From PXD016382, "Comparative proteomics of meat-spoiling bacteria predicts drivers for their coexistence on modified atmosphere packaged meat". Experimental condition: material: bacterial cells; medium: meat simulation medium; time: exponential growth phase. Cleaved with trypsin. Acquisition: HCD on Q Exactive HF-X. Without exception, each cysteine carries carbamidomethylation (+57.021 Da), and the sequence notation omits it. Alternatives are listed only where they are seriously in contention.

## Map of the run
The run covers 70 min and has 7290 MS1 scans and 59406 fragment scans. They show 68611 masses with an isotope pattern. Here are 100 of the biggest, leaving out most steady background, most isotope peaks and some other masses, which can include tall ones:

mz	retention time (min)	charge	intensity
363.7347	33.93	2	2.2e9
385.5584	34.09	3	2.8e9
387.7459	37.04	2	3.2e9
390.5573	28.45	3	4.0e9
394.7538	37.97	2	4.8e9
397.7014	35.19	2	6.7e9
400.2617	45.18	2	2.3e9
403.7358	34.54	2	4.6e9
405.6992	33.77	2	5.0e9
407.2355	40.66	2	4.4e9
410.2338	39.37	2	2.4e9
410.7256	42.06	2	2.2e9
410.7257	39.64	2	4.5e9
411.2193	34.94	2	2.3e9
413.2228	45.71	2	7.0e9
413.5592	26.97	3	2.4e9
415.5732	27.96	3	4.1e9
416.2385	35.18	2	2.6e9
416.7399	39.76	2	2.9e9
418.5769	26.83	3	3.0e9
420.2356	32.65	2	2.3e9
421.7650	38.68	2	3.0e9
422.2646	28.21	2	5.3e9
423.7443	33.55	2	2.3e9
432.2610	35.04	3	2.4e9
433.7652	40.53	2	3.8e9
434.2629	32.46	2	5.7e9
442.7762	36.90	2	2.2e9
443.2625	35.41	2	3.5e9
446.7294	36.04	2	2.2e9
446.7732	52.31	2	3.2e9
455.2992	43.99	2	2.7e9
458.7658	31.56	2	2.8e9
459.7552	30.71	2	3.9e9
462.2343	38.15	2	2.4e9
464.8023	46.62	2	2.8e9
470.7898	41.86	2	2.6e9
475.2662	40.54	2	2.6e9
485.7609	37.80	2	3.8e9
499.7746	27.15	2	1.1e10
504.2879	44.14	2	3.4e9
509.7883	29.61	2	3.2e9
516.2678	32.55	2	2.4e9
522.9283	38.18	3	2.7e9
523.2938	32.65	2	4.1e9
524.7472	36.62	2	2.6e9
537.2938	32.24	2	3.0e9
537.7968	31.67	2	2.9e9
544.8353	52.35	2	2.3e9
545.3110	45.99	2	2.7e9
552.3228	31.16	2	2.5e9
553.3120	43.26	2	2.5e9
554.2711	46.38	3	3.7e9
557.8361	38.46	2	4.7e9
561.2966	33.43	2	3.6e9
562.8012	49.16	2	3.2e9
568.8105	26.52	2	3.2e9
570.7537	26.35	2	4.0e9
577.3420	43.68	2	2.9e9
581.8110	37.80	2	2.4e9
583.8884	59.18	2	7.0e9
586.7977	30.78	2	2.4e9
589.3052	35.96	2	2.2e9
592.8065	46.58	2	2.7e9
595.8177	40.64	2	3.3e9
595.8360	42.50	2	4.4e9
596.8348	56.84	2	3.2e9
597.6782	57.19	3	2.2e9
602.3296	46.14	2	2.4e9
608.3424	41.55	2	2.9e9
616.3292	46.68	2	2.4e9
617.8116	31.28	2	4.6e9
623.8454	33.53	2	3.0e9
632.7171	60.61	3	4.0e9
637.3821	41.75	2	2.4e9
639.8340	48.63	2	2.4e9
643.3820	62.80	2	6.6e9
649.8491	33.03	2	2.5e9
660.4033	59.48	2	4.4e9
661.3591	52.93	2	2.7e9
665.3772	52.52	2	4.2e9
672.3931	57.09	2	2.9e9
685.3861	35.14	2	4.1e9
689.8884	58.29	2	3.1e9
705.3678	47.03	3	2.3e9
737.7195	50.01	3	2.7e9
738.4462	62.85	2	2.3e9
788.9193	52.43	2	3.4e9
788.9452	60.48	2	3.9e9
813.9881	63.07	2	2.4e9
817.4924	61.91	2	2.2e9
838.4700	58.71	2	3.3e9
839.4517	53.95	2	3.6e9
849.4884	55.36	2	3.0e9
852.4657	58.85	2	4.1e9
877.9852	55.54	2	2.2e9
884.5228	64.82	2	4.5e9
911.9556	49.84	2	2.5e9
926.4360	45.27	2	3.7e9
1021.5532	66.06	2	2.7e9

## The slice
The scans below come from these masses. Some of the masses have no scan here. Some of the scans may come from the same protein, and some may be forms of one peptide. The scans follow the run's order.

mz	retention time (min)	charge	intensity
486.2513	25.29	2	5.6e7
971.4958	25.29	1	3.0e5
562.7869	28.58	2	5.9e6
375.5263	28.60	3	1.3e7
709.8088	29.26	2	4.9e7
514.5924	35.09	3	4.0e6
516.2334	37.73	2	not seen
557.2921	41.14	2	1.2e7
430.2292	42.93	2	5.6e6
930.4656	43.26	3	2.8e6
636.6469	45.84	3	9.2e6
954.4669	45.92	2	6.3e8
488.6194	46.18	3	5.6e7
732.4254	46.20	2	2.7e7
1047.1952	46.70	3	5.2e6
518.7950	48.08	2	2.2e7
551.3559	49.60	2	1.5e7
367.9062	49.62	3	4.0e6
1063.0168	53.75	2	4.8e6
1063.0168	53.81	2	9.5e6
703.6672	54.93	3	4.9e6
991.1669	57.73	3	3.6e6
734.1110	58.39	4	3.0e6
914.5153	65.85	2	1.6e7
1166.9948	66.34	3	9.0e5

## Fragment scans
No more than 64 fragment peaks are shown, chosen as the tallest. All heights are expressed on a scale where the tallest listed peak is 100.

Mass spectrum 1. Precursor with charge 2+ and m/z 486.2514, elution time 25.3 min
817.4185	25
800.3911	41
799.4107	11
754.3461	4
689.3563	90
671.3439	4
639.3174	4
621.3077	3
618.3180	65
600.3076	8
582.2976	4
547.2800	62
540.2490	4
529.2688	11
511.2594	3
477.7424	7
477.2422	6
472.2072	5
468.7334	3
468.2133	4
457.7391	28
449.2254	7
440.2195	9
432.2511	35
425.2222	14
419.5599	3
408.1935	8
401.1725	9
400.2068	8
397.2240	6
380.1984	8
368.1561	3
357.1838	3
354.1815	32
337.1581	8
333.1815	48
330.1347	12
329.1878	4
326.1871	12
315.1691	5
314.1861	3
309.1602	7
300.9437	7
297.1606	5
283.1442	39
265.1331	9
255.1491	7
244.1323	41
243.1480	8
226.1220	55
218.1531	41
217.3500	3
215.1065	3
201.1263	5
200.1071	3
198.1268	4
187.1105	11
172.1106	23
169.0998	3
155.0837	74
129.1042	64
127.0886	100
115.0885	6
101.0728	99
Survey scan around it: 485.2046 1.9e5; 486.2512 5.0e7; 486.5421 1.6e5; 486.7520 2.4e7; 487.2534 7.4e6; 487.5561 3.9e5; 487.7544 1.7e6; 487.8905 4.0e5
Peak annotations: a2 (127.0886), imm. Q (101.0728), y7 (689.3563), b2 (155.0837), y6 (618.3180), y5 (547.2800), internal-PQ (226.1220), y3 (333.1815), y2 (218.1531), internal-DK (244.1323), y8-NH3 (800.3911), b3 (283.1442), y4 (432.2511), b4 (354.1815), y9^2 (457.7391), y8 (817.4185), internal-QA-CO (172.1106), b5 (425.2222), a4 (326.1871), internal-N(+0.98)VD (330.1347), internal-N(+0.98)V-CO (187.1105), y5-H2O (529.2688), y8-H2O (799.4107), b3-H2O (265.1331), internal-AN(+0.98)VD (401.1725), b4-NH3 (337.1581), b5-NH3 (408.1935), y8-H2O^2 (400.2068), y6-H2O (600.3076), parent-H2O^2 isotope (477.7424), a3 (255.1491), y9-NH3^2 (449.2254), a5 (397.2240), parent-H2O^2 (477.2422), internal-PQA (297.1606), y3-H2O (315.1691), y2-NH3 (201.1263), b7 (639.3174), internal-PQAAN(+0.98)V (582.2976), internal-PQ-CO (198.1268), b8 (754.3461), y7-H2O (671.3439), b6 (540.2490), internal-N(+0.98)V (215.1065), internal-QA (200.1071), b7-H2O (621.3077), internal-AAN(+0.98)V (357.1838)
Rank 1: GPQAAN(+0.98)VDKA, 99%
From: Cold-shock protein (cspC, A0A1D2L855)

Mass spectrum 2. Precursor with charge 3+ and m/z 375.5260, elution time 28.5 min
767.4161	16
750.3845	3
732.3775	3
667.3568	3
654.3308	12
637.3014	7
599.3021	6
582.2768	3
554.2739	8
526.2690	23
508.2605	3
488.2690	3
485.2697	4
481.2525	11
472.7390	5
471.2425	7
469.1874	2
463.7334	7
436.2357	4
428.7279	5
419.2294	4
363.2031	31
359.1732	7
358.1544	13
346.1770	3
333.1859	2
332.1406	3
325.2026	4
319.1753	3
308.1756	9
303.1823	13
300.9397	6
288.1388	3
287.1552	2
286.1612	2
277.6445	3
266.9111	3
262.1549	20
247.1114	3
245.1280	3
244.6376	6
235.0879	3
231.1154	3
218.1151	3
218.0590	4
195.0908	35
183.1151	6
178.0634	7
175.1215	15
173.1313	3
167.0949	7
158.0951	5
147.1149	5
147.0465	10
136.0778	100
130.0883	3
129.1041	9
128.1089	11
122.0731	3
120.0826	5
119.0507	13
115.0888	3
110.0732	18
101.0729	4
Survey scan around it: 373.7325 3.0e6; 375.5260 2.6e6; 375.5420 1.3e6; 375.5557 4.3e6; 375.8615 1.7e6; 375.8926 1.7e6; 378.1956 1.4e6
Peak annotations: imm. Y (136.0778), internal-GH (195.0908), y3 (363.2031), y4 (526.2690), y2 (262.1549), imm. H (110.0732), y6 (767.4161), y1 (175.1215), b3 (358.1544), y5 (654.3308), y8^2 (481.2525), internal-GHL (308.1756), internal-GH-CO (167.0949), y5-NH3 (637.3014), b4 (471.2425), b5 (599.3021), y8-NH3^2 (472.7390), y1-NH3 (158.0951), internal-GHLQ (436.2357), imm. Q (101.0729), b5-NH3 (582.2768), y6-NH3 (750.3845), y2-NH3 (245.1280), y4-H2O (508.2605), y3-NH3 (346.1770)
Rank 1: YGHLQYTSR, 99%
From: DUF2129 domain-containing protein (ylbG, A0A1D2LWF4)

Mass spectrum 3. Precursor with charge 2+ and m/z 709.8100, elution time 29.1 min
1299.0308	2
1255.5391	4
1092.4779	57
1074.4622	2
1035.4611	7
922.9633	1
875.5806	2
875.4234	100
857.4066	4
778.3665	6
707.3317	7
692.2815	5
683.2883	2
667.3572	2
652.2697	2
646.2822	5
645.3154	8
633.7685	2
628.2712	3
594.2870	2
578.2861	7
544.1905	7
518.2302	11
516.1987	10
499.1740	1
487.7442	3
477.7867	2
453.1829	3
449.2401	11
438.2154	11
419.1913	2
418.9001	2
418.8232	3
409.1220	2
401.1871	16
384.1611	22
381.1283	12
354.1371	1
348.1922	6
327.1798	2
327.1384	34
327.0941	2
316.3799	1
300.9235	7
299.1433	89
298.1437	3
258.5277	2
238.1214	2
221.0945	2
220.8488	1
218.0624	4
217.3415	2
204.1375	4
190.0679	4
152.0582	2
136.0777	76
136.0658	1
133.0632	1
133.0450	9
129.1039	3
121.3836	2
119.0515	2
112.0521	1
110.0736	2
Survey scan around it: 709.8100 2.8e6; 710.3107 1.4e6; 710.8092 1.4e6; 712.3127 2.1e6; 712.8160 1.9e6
Peak annotations: y9 (875.4234), a2 (299.1433), imm. Y (136.0777), y11 (1092.4779), b2 (327.1384), b3 (384.1611), internal-YGC (381.1283), y9^2 (438.2154), y5 (449.2401), y10^2 (518.2302), a4 (516.1987), imm. C(cam) (133.0450), y10 (1035.4611), b4 (544.1905), y7 (707.3317), y6 (578.2861), y8 (778.3665), y4 (348.1922), internal-GC (218.0624), y2 (204.1375), internal-GC-CO (190.0679), y12 (1255.5391), y9-H2O (857.4066), y1-H2O (129.1039), y12^2 (628.2712), internal-PAE (298.1437), y11-H2O (1074.4622), internal-YG (221.0945)
Rank 1: YYGCPAEETGSGK, 99%
From: Amidohydrolase (CNY62_01210, A0A1D2K2Z5)

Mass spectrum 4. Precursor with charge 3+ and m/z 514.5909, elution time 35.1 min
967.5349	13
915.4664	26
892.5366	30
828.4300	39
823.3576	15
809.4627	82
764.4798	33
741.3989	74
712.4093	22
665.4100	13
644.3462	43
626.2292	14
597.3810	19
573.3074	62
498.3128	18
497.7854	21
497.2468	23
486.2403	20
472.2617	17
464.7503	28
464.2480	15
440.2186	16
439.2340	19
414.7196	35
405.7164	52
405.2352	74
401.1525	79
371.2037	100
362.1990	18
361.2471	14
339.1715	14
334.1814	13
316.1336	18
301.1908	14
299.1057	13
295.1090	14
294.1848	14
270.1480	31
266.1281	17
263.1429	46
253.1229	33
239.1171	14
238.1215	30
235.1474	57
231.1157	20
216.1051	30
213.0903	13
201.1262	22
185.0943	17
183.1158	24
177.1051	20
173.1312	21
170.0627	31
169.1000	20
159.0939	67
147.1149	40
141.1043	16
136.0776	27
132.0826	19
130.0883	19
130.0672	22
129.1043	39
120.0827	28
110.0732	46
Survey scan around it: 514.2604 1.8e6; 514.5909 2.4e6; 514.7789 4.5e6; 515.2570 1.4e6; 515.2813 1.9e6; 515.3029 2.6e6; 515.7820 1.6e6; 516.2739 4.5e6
Peak annotations: y11^3 (371.2037), y7 (809.4627), y7^2 (405.2352), imm. W (159.0939), imm. H (110.0732), y1 (147.1149), y1-H2O (129.1043), y6 (712.4093), y1-NH3 (130.0883), y5 (597.3810), b2 (316.1336), y4 (498.3128), y3 (361.2471), y9 (967.5349)
Rank 1: WENGSSAPDVHTLK via the M+1 peak, 70%; or WEN(+0.98)GSSAPDVHTLK, 30%
The 1 Da shift has two readings: isotope or deamidation.
From: XRE family transcriptional regulator (CNY62_05810, A0A291BXG3)

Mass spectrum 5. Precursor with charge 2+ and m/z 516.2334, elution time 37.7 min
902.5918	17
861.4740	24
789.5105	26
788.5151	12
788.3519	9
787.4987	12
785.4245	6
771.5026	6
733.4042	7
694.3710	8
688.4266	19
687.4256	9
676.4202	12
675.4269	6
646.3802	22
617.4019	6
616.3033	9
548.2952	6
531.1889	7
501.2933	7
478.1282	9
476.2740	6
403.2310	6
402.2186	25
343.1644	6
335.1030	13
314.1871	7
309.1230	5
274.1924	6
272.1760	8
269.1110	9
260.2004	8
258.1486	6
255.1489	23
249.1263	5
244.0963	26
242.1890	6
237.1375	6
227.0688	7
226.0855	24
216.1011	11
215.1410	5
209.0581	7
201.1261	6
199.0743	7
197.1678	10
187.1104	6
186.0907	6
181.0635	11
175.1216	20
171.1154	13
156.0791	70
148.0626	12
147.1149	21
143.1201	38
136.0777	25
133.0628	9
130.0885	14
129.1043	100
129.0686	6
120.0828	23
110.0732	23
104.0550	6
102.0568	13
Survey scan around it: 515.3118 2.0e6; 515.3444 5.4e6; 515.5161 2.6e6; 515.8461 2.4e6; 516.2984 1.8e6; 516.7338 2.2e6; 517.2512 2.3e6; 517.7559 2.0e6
Peak annotations: y1 (156.0791), b2 (244.0963), y3 (402.2186), b2-H2O (226.0855), imm. F (120.0828), imm. H (110.0732), y2 (255.1489), a1 (102.0568), a2 (216.1011), y4 (501.2933), b2-NH3 (227.0688), y2-H2O (237.1375)
Rank 1: ENGDDVFVH, 99%
From: Cold-shock protein (cspC, A0A1D2L855)

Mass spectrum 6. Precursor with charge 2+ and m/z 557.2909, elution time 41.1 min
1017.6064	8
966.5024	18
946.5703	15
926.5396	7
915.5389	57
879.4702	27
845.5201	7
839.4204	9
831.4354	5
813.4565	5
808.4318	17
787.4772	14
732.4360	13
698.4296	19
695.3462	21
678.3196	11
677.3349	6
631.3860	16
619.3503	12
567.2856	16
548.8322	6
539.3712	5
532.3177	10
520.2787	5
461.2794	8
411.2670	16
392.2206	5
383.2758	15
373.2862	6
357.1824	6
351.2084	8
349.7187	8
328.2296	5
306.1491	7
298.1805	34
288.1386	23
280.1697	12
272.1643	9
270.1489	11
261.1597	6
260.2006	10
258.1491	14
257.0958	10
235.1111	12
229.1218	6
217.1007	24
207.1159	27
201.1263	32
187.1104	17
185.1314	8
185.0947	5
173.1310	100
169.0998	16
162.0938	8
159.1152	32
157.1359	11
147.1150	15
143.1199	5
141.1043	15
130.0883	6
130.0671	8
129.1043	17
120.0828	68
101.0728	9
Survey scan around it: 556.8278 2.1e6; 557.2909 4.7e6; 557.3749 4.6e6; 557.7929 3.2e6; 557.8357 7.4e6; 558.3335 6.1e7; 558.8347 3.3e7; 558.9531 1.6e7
Peak annotations: imm. F (120.0828), a2 (207.1159), y8 (879.4702), b2-H2O (217.1007), b3-H2O (288.1386), y6 (695.3462), y9 (966.5024), y1-H2O (129.1043), y7 (808.4318), y5 (567.2856), y1 (147.1150), b2 (235.1111), y6-NH3 (678.3196), internal-SAI (272.1643), imm. Q (101.0728), y3 (351.2084), b3 (306.1491), y1-NH3 (130.0883), y6-H2O (677.3349)
Rank 1: FSAIQSEGFK, 99%
From: Cold-shock protein (cspC, A0A1D2L855)

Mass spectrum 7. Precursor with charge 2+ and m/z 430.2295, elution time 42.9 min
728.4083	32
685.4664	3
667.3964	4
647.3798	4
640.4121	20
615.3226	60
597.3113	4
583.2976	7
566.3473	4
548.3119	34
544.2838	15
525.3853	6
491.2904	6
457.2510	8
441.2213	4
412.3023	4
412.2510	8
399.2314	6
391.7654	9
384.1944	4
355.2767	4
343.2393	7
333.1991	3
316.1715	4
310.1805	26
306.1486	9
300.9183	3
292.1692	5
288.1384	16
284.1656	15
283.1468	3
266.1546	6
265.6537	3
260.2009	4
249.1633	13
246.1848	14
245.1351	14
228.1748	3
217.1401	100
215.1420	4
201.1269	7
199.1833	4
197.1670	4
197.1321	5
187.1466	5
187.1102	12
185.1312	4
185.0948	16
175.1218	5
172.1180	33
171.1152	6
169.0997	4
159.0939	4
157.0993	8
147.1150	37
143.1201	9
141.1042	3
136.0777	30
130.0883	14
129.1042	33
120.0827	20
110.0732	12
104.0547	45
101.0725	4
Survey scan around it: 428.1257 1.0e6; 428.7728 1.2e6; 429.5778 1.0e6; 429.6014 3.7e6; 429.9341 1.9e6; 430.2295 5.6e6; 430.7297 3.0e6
Peak annotations: a2 (217.1401), y5 (615.3226), imm. M (104.0547), y1 (147.1150), y1-H2O (129.1042), y6 (728.4083), imm. Y (136.0777), y2 (310.1805), imm. F (120.0827), internal-ASF-H2O (288.1384), y4 (544.2838), y1-NH3 (130.0883), b2 (245.1351), internal-ASF (306.1486), y3 (457.2510), y2-H2O (292.1692), y5-H2O (597.3113), internal-LA (185.1312), b3 (316.1715)
Rank 1: MLASFYK, 99%
From: XRE family transcriptional regulator (CNY62_05810, A0A291BXG3)
Apparently also in the isolation window: KLIGIDVGGTSVK [z=3] - y2 (246.1848), b3 (355.2767), y5 (491.2904), b5 (525.3853), y6 (548.3119), b6 (640.4121), y7 (647.3798)

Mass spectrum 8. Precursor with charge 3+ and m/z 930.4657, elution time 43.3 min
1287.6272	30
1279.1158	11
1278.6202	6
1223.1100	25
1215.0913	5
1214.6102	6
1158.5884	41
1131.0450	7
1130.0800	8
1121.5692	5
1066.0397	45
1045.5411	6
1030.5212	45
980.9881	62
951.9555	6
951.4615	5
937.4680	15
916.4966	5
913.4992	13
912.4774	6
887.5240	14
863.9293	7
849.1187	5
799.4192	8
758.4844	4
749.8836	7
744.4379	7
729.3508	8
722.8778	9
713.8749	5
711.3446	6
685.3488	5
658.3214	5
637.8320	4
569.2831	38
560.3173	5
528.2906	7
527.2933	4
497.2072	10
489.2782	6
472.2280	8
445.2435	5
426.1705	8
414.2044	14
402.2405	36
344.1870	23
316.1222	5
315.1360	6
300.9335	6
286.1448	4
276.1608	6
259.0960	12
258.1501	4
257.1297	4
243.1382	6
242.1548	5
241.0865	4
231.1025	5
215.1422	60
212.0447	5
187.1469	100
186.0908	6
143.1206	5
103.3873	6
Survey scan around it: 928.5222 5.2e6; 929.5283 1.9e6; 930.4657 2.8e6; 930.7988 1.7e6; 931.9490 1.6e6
Peak annotations: a2 (187.1469), y18^2 (980.9881), b2 (215.1422), y19^2 (1030.5212), y20^2 (1066.0397), y22^2 (1158.5884), y24^2 (1287.6272), y23^2 (1223.1100), b3 (344.1870), y17^2 (937.4680), internal-ANVE (414.2044), internal-EE (259.0960), y24-NH3^2 (1279.1158), y15^2 (799.4192), y21^2 (1130.0800), b7 (729.3508), y14^2 (749.8836), y16^2 (863.9293), y4 (489.2782), internal-GQ (186.0908), internal-EGQ (315.1360), internal-LE (243.1382), b7-H2O (711.3446), y24-H2O^2 (1278.6202), y2 (276.1608), y5 (560.3173), y13^2 (685.3488), y21-NH3^2 (1121.5692), b6 (658.3214), internal-EE-CO (231.1025), internal-EE-H2O (241.0865), y2-H2O (258.1501), internal-GQA (257.1297)
Rank 1: TLEEGQAVSFEVEEGNRGPQAANVEK via the M+1 peak, 90%

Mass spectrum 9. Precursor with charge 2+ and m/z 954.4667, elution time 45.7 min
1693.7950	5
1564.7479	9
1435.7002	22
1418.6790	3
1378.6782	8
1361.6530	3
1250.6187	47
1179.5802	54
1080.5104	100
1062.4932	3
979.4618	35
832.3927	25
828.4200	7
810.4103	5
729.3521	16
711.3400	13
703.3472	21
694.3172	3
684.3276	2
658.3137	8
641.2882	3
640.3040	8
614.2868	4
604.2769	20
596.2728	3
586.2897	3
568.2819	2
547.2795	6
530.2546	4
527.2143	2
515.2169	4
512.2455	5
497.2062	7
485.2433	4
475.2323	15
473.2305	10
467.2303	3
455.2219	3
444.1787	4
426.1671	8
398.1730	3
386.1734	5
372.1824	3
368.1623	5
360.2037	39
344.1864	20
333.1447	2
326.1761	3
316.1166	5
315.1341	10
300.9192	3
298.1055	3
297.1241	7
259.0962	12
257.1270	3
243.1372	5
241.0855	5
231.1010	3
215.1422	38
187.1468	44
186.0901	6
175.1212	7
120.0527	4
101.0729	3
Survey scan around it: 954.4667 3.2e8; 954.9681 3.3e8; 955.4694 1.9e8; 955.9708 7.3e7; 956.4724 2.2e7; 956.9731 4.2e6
Peak annotations: y9 (1080.5104), y10 (1179.5802), y11 (1250.6187), a2 (187.1468), y3 (360.2037), b2 (215.1422), y8 (979.4618), y7 (832.3927), y13 (1435.7002), y6 (703.3472), y5 (604.2769), b3 (344.1864), b7 (729.3521), y4 (475.2323), b7-H2O (711.3400), internal-EE (259.0962), internal-EGQ (315.1341), b4 (473.2305), y14 (1564.7479), y12 (1378.6782), b6 (658.3137), b6-H2O (640.3040), y1 (175.1212), b8 (828.4200), internal-EGQ-H2O (297.1241), internal-GQ (186.0901), internal-EGQA (386.1734), b8-H2O (810.4103), internal-EE-H2O (241.0855), internal-EEG (316.1166), b5-H2O (512.2455), y15 (1693.7950), internal-LE (243.1372), b5 (530.2546), internal-EEGQ (444.1787), b3-H2O (326.1761), internal-GQA (257.1270), internal-LEE (372.1824), y9-H2O (1062.4932), internal-EEG-H2O (298.1055), b4-H2O (455.2219), internal-EE-CO (231.1010), y12-NH3 (1361.6530), b6-NH3 (641.2882), y13-NH3 (1418.6790), imm. Q (101.0729)
Rank 1: TLEEGQAVTFEVEDGQR, 99%
From: Cold-shock protein (cspC, A0A1D2L855)

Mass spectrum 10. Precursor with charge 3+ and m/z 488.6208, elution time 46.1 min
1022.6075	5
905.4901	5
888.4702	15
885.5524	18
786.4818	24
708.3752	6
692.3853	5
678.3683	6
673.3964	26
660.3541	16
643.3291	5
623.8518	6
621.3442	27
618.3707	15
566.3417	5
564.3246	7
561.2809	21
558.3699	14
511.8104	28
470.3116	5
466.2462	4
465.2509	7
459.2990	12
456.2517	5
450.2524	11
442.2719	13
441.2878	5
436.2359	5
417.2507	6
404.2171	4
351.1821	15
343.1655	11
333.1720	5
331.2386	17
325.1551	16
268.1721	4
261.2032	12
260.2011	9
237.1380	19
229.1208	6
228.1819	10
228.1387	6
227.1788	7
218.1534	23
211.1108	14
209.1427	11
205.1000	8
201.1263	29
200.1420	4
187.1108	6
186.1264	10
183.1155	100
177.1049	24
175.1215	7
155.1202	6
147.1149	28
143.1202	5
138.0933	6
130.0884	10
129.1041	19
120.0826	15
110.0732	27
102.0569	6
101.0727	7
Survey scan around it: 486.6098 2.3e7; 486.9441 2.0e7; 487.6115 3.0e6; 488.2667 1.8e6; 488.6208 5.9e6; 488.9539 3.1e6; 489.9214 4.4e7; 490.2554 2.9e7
Peak annotations: a2 (201.1263), y9^2 (511.8104), y1 (147.1149), imm. H (110.0732), y6 (673.3964), y7 (786.4818), y2 (218.1534), b5-H2O (561.2809), y1-H2O (129.1041), internal-VH (237.1380), y8 (885.5524), y3 (331.2386), b6-H2O (660.3541), b3-H2O (325.1551), y11^2 (618.3707), internal-NVH (351.1821), b8-H2O (888.4702), b2-H2O (211.1108), y5 (558.3699), y4-NH3 (442.2719), y4 (459.2990), internal-VNVH (450.2524), b3 (343.1655), internal-VH-CO (209.1427), y1-NH3 (130.0884), internal-HVID (465.2509), imm. Q (101.0727), b11^2 (623.8518), internal-VQ (228.1387), b6 (678.3683), b2 (229.1208), a1 (102.0569), y4-H2O (441.2878), y9 (1022.6075), internal-IDVQ (456.2517), y2-H2O (200.1420)
Rank 1: EVNVHVIDVQIAK, 99%
From: Asp23/Gls24 family envelope stress response protein (BTBSAS_100034, A0A1D2KQA6)

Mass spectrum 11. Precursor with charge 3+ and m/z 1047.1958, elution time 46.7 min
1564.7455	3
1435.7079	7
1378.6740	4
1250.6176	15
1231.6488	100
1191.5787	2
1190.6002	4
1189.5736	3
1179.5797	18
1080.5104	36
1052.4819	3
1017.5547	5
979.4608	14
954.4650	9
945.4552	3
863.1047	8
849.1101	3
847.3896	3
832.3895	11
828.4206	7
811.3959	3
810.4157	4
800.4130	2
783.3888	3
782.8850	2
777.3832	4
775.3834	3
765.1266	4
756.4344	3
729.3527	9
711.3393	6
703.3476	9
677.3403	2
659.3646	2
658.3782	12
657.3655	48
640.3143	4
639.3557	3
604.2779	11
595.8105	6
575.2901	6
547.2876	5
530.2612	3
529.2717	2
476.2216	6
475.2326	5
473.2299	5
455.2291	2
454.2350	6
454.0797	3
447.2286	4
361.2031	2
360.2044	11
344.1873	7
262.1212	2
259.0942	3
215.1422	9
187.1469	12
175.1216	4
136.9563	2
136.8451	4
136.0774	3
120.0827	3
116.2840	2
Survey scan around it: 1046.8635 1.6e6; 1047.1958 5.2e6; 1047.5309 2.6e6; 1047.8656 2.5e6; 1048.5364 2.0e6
Relative to scan 9, this peptide measures about 1231.65 Da heavier. Shared peaks include that scan's y7, y8, y9, y10, y11, y12, y13 and y14.
Peak annotations: y9 (1080.5104), y10 (1179.5797), y11 (1250.6176), y8 (979.4608), y3 (360.2044), y7 (832.3895), y5 (604.2779), y17^2 (954.4650), y6 (703.3476), y13 (1435.7079), internal-TLE (344.1873), y4 (475.2326), internal-TLEE (473.2299), y1 (175.1216), y12 (1378.6740), y15^2 (847.3896), imm. F (120.0827), y14 (1564.7455), y14^2 isotope (783.3888), y14^2 (782.8850)
Rank 1: HFSAIQSEGFKTLEEGQAVTFEVEDGQR, 90%
From: Cold-shock protein (cspC, A0A1D2L855)

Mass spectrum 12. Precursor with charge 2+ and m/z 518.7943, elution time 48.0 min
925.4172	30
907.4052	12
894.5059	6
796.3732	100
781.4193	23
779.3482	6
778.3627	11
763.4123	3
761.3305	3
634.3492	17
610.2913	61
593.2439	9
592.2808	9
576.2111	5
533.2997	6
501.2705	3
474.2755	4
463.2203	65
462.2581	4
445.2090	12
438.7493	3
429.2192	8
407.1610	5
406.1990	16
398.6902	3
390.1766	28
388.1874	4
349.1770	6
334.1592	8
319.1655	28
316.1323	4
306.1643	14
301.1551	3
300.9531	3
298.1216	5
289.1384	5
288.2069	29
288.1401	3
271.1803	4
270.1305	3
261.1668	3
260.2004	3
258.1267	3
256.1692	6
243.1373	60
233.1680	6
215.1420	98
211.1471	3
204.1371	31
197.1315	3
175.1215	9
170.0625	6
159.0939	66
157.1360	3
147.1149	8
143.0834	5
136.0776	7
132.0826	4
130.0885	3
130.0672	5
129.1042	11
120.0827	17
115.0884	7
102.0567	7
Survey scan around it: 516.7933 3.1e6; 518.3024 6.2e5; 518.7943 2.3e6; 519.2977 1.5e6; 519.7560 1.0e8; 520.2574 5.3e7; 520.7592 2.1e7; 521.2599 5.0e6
Peak annotations: y7 (781.4193), y6 (634.3492), imm. F (120.0827), y1-H2O (129.1042), y1 (147.1149), a2 (115.0884), y3 (349.1770), b3 (256.1692), y8 (894.5059), y5 (533.2997), b2 (143.0834), y4 (462.2581), y1-NH3 (130.0885), y7-H2O (763.4123), y8-H2O^2 (438.7493)
Rank 1: AAIFTALSDK, 90%
From: Amidohydrolase (CNY62_01210, A0A1D2K2Z5)

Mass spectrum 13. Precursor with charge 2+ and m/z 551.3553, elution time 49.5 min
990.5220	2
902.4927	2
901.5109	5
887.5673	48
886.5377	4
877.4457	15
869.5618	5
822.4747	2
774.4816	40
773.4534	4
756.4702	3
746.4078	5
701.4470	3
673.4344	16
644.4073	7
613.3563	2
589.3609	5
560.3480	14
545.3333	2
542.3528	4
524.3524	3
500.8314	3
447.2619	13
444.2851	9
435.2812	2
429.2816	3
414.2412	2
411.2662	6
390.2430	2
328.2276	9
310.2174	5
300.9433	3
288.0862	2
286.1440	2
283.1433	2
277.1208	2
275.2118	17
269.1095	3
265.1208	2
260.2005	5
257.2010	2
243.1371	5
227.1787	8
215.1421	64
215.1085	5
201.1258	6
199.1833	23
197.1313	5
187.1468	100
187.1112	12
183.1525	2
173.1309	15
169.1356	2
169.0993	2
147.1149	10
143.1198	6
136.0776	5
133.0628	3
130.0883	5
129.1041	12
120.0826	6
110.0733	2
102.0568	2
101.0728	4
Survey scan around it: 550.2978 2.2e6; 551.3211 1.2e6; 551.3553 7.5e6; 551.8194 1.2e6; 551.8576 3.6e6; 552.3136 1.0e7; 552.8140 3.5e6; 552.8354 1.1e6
Peak annotations: a2 (187.1468), b2 (215.1421), y8 (887.5673), y7 (774.4816), internal-LL-CO (199.1833), y2 (275.2118), y6 (673.4344), y5 (560.3480), y4 (447.2619), y1-H2O (129.1041), y1 (147.1149), b3 (328.2276), y8^2 (444.2851), internal-LL (227.1787), b4-H2O (411.2662), y8-H2O (869.5618), b2-H2O (197.1313), y1-NH3 (130.0883), b3-H2O (310.2174), b5-H2O (524.3524), b4 (429.2816), y9^2 (500.8314), y7-H2O (756.4702), internal-LGDK (414.2412), internal-LGD (286.1440), y3 (390.2430), y8-H2O^2 (435.2812), y2-H2O (257.2010)
Rank 1: TLLTLLGDKK, 99%
From: Amidohydrolase (CNY62_01210, A0A1D2K2Z5)

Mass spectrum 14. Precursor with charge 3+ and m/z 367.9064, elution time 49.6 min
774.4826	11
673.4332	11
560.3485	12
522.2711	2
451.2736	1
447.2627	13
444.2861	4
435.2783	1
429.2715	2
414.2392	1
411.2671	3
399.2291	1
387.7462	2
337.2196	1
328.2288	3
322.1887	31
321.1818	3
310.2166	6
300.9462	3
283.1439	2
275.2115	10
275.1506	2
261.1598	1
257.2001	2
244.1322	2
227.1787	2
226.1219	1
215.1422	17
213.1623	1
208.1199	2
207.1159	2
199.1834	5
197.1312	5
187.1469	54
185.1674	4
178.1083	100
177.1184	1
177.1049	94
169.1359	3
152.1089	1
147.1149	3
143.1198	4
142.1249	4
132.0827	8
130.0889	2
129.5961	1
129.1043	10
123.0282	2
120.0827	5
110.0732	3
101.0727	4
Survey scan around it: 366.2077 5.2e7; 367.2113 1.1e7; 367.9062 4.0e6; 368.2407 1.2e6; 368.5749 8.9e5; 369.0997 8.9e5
The same neutral mass as scan 13, in a different charge state and at about the same time. The peaks in common include that scan's b3, y1, y2, y4, y5, y6, y7 and y8^2.
Peak annotations: a2 (187.1469), b2 (215.1422), y4 (447.2627), y5 (560.3485), y6 (673.4332), y7 (774.4826), y1-H2O (129.1043), y2 (275.2115), b3-H2O (310.2166), b2-H2O (197.1312), y8^2 (444.2861), y1 (147.1149), b3 (328.2288), b4-H2O (411.2671), y7^2 (387.7462), y1-NH3 (130.0889), y2-H2O (257.2001), y8-H2O^2 (435.2783), internal-LLGD (399.2291), y6^2 (337.2196), internal-LGDK (414.2392), y2-NH3^2 (129.5961)
Rank 1: TLLTLLGDKK, 99%
From: Amidohydrolase (CNY62_01210, A0A1D2K2Z5)

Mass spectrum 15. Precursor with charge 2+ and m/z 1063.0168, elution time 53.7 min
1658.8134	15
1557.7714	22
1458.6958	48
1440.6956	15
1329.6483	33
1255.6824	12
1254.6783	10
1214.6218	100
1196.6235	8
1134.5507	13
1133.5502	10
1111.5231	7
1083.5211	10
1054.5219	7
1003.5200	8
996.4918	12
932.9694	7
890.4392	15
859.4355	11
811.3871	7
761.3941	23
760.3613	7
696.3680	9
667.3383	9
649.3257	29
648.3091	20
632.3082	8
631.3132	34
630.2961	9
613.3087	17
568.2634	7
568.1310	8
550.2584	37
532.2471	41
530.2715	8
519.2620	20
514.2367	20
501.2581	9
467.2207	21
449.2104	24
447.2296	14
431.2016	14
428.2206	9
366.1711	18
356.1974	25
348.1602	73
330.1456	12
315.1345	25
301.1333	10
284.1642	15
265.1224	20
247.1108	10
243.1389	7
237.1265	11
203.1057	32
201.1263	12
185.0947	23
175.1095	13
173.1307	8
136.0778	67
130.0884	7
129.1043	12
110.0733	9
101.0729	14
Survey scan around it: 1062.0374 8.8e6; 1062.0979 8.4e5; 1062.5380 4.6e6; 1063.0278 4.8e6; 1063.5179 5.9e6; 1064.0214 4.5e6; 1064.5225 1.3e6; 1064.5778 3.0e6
Peak annotations: y10 (1214.6218), b3-H2O (348.1602), imm. Y (136.0778), y12 (1458.6958), b5-H2O (550.2584), y11 (1329.6483), b2 (203.1057), b6-H2O (649.3257), y3 (356.1974), b4-H2O (449.2104), y6 (761.3941), b2-H2O (185.0947), y13 (1557.7714), b4 (467.2207), internal-TY (265.1224), y5 (648.3091), y4 (519.2620), b3 (366.1711), y12-H2O (1440.6956), y7 (890.4392), y14 (1658.8134), a2 (175.1095), y2-H2O (201.1263), internal-TY-CO (237.1265), internal-YH (301.1333), internal-TY-H2O (247.1108), internal-PNLELE (696.3680), imm. H (110.0733), y5-H2O (630.2961), b6 (667.3383), y8 (1003.5200), internal-LE (243.1389), b5 (568.2634)
Rank 1: TTYTTVEDPNLELEYHSL, 99%
From: DUF2129 domain-containing protein (ylbG, A0A1D2LWF4)

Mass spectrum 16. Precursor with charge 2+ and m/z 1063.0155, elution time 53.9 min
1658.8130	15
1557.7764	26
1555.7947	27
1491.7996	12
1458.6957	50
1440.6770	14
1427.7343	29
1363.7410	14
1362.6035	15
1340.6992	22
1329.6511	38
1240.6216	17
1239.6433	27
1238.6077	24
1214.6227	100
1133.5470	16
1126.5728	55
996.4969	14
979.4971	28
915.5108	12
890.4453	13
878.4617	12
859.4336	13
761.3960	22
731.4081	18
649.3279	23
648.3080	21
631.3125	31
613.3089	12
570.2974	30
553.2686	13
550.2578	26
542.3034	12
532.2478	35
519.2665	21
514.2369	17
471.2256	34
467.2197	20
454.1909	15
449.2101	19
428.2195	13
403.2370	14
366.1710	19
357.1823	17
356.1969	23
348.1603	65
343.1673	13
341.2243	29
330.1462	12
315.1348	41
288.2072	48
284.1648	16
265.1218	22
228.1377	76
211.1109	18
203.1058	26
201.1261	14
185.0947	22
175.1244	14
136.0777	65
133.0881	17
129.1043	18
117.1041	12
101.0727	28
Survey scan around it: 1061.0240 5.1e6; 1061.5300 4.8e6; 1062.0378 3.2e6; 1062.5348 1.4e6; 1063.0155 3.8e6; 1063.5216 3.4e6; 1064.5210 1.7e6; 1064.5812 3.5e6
The same precursor as scan 15 and at about the same time. Recurring here: that scan's y5, y6, y7, y10, y11, y12, y13 and y14.
Peak annotations: y10 (1214.6227), b3-H2O (348.1603), imm. Y (136.0777), y12 (1458.6957), y11 (1329.6511), b2 (203.1058), b5-H2O (550.2578), y13 (1557.7764), y3 (356.1969), b6-H2O (649.3279), b2-H2O (185.0947), y6 (761.3960), y4 (519.2665), y5 (648.3080), b4 (467.2197), b3 (366.1710), b4-H2O (449.2101), internal-NLE (357.1823), y14 (1658.8130), y12-H2O (1440.6770), y2-H2O (201.1261), y7 (890.4453)
Rank 1: TTYTTVEDPNLELEYHSL, 99%
From: DUF2129 domain-containing protein (ylbG, A0A1D2LWF4)

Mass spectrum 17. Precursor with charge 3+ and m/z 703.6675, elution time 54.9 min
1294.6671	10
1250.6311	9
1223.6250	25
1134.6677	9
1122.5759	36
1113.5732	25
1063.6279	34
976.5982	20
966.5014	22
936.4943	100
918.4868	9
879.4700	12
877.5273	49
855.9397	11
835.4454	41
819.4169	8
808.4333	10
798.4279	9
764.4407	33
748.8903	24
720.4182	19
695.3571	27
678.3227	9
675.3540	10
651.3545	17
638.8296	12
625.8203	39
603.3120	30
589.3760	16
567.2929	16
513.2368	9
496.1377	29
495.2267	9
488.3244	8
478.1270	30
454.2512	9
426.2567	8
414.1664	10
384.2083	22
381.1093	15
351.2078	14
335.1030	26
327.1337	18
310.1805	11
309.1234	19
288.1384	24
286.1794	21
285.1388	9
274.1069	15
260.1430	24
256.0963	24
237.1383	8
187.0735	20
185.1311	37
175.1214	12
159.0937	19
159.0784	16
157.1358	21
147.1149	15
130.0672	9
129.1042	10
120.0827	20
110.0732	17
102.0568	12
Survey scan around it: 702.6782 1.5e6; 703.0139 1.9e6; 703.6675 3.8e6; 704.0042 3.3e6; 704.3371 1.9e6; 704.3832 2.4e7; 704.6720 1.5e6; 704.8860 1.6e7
Relative to scan 6, the neutral mass is about 995.41 Da heavier. Shared peaks include that scan's y1, y3, y7, y8 and y9.
Peak annotations: y11^2 (625.8203), b5-H2O (496.1377), y10 (1113.5732), a3 (256.0963), y13^2 (748.8903), internal-FVH (384.2083), y9 (966.5014), imm. F (120.0827), imm. H (110.0732), y1 (147.1149), internal-SEG (274.1069), b4-H2O (381.1093), y3 (351.2078), a1 (102.0568), y8 (879.4700), y15^2 (855.9397), y7 (808.4333), y1-H2O (129.1042), y12^2 (675.3540), y14^2 (798.4279), y6-NH3 (678.3227), y11 (1250.6311)
Rank 1: EN(-17.03)GDDVFVHFSAIQSEGFK, 70%
From: Cold-shock protein (cspC, A0A1D2L855), if the peptide is right

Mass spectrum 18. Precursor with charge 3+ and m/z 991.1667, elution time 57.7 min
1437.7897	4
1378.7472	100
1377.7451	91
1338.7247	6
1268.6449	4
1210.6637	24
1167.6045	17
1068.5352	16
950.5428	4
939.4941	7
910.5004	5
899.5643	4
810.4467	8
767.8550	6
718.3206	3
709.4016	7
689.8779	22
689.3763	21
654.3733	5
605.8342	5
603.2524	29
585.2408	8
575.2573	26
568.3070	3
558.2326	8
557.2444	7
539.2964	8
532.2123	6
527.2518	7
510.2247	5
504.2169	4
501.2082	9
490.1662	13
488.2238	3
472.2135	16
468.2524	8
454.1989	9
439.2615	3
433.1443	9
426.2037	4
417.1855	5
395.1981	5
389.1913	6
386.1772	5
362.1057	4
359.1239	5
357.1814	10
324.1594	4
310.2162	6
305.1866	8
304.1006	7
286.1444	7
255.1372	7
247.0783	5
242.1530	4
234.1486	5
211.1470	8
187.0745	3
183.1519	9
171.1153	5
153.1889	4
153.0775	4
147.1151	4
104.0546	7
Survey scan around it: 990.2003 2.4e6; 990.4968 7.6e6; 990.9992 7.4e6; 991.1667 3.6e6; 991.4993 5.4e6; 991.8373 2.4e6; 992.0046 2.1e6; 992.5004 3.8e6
Peak annotations: y10 (1210.6637), imm. M (104.0546), y11 (1338.7247), b15^2 (767.8550), y10^2 (605.8342), y12 (1437.7897), y8 (950.5428), b14^2 (718.3206), b9^2 (488.2238)
Rank 1: MHYAITNSGGMSANVVQPYAEVSYLIR, 60%
From: Amidohydrolase (CNY62_01210, A0A1D2K2Z5), if the peptide is right
Apparently also in the isolation window: ADMDGLPIVEETGLAYASK [z=2] - y1 (147.1151), b2 (187.0745), y2 (234.1486), y3 (305.1866), b4 (433.1443), y4 (468.2524), b5 (490.1662), b6 (603.2524), y7 (709.4016), y8 (810.4467), y9 (939.4941), y10 (1068.5352), y11 (1167.6045), y13 (1377.7451)

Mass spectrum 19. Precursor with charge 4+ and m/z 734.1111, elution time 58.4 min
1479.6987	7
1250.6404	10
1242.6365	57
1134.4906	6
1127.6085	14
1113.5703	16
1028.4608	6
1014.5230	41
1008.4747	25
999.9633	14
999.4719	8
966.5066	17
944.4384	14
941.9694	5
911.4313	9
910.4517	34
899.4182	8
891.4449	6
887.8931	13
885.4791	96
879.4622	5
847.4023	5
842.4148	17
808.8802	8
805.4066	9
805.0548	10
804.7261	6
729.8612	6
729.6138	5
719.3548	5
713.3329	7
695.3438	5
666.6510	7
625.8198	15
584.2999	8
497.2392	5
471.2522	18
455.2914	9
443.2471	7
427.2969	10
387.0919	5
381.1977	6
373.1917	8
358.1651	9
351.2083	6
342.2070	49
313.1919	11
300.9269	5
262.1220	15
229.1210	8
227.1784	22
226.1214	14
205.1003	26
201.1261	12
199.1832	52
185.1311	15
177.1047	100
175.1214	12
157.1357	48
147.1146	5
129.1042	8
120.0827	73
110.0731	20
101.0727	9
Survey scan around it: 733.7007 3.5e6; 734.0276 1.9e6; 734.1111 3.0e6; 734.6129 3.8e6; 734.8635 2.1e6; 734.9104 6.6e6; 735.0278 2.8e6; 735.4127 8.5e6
Relative to scan 6, the neutral mass is about 1819.85 Da heavier. Shared peaks include scan 6's y1, y3, y6, y8 and y9.
Peak annotations: a2 (177.1047), imm. F (120.0827), y24^3 (910.4517), b2 (205.1003), imm. H (110.0731), y9 (966.5066), y22^3 (842.4148), y10 (1113.5703), y11^2 (625.8198), b3 (262.1220), internal-AIQ (313.1919), y21^3 isotope (805.0548), y11 (1250.6404), imm. Q (101.0727), y1-H2O (129.1042), y18^2 (999.4719), y18^3 (666.6510), y3 (351.2083), y23^3 (891.4449), y21^3 (804.7261), parent-NH3^4 (729.8612), y1 (147.1146), y8 (879.4622), y17^2 (941.9694), y6 (695.3438), parent-H2O^4 (729.6138)
Rank 1: GFGFIEREN(+0.98)GDDVFVHFSAIQSEGFK, 80%
From: Cold-shock protein (cspC, A0A1D2L855), if the peptide is right

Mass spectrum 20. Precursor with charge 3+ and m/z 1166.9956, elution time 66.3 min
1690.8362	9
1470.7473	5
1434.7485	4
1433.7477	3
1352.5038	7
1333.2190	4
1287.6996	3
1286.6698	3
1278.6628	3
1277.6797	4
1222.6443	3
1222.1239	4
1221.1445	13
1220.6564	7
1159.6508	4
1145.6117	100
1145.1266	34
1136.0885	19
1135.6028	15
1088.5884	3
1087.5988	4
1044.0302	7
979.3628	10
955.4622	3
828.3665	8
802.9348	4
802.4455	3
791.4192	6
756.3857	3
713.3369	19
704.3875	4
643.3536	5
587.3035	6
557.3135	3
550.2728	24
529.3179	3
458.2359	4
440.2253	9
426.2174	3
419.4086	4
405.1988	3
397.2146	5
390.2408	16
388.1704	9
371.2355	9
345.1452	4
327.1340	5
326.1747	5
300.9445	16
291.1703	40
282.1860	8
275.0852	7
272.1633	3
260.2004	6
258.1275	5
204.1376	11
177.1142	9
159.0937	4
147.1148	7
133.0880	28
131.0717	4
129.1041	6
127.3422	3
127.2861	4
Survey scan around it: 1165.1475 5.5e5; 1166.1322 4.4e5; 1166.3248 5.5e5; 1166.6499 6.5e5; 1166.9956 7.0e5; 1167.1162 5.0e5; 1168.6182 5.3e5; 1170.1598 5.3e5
Peak annotations: none made
Rank 1: not identified

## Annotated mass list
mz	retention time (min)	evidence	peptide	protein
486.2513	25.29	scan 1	GPQAAN(+0.98)VDKA	cspC
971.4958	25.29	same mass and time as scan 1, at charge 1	GPQAAN(+0.98)VDKA	cspC
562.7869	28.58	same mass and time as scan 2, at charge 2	YGHLQYTSR	ylbG
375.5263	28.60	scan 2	YGHLQYTSR	ylbG
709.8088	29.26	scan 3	YYGCPAEETGSGK	Amidohydrolase (A0A1D2K2Z5)
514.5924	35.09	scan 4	WENGSSAPDVHTLK via the M+1 peak (uncertain)	XRE family transcriptional regulator (A0A291BXG3)
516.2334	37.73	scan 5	ENGDDVFVH	cspC
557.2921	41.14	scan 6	FSAIQSEGFK	cspC
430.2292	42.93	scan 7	MLASFYK	XRE family transcriptional regulator (A0A291BXG3)
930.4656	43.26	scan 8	TLEEGQAVSFEVEEGNRGPQAANVEK via the M+1 peak	-
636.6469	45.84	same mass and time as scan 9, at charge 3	TLEEGQAVTFEVEDGQR	cspC
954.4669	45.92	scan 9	TLEEGQAVTFEVEDGQR	cspC
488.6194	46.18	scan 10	EVNVHVIDVQIAK	Asp23/Gls24 family envelope stress response protein (A0A1D2KQA6)
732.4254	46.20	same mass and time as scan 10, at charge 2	EVNVHVIDVQIAK	Asp23/Gls24 family envelope stress response protein (A0A1D2KQA6)
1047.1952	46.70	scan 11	HFSAIQSEGFKTLEEGQAVTFEVEDGQR	cspC
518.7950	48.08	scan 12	AAIFTALSDK	Amidohydrolase (A0A1D2K2Z5)
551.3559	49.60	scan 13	TLLTLLGDKK	Amidohydrolase (A0A1D2K2Z5)
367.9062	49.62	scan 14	TLLTLLGDKK	Amidohydrolase (A0A1D2K2Z5)
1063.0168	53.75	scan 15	TTYTTVEDPNLELEYHSL	ylbG
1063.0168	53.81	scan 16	TTYTTVEDPNLELEYHSL	ylbG
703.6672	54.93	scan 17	EN(-17.03)GDDVFVHFSAIQSEGFK (uncertain)	cspC, if the peptide is right
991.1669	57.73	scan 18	MHYAITNSGGMSANVVQPYAEVSYLIR (uncertain)	Amidohydrolase (A0A1D2K2Z5), if the peptide is right
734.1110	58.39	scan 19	GFGFIEREN(+0.98)GDDVFVHFSAIQSEGFK (uncertain)	cspC, if the peptide is right
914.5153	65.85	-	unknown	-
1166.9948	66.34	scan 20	unknown	-

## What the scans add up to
- Scans 1, 5, 6, 9 and 11: 5 peptides of Cold-shock protein (cspC, A0A1D2L855). These scans cover residues 21-66 of its 66 residues. Scans 17 and 19 may belong here too.
- Scans 2, 15 and 16: 2 peptides of DUF2129 domain-containing protein (ylbG, A0A1D2LWF4). These scans cover residues 27-35 and 75-92 of its 92 residues.
- Scans 3, 12, 13 and 14: 3 peptides of Amidohydrolase (CNY62_01210, A0A1D2K2Z5). These scans cover residues 12-21, 136-148 and 348-357 of its 465 residues. Scan 18 may belong here too.
- Scans 4 and 7: 2 peptides of XRE family transcriptional regulator (CNY62_05810, A0A291BXG3). These scans cover residues 45-65 of its 181 residues.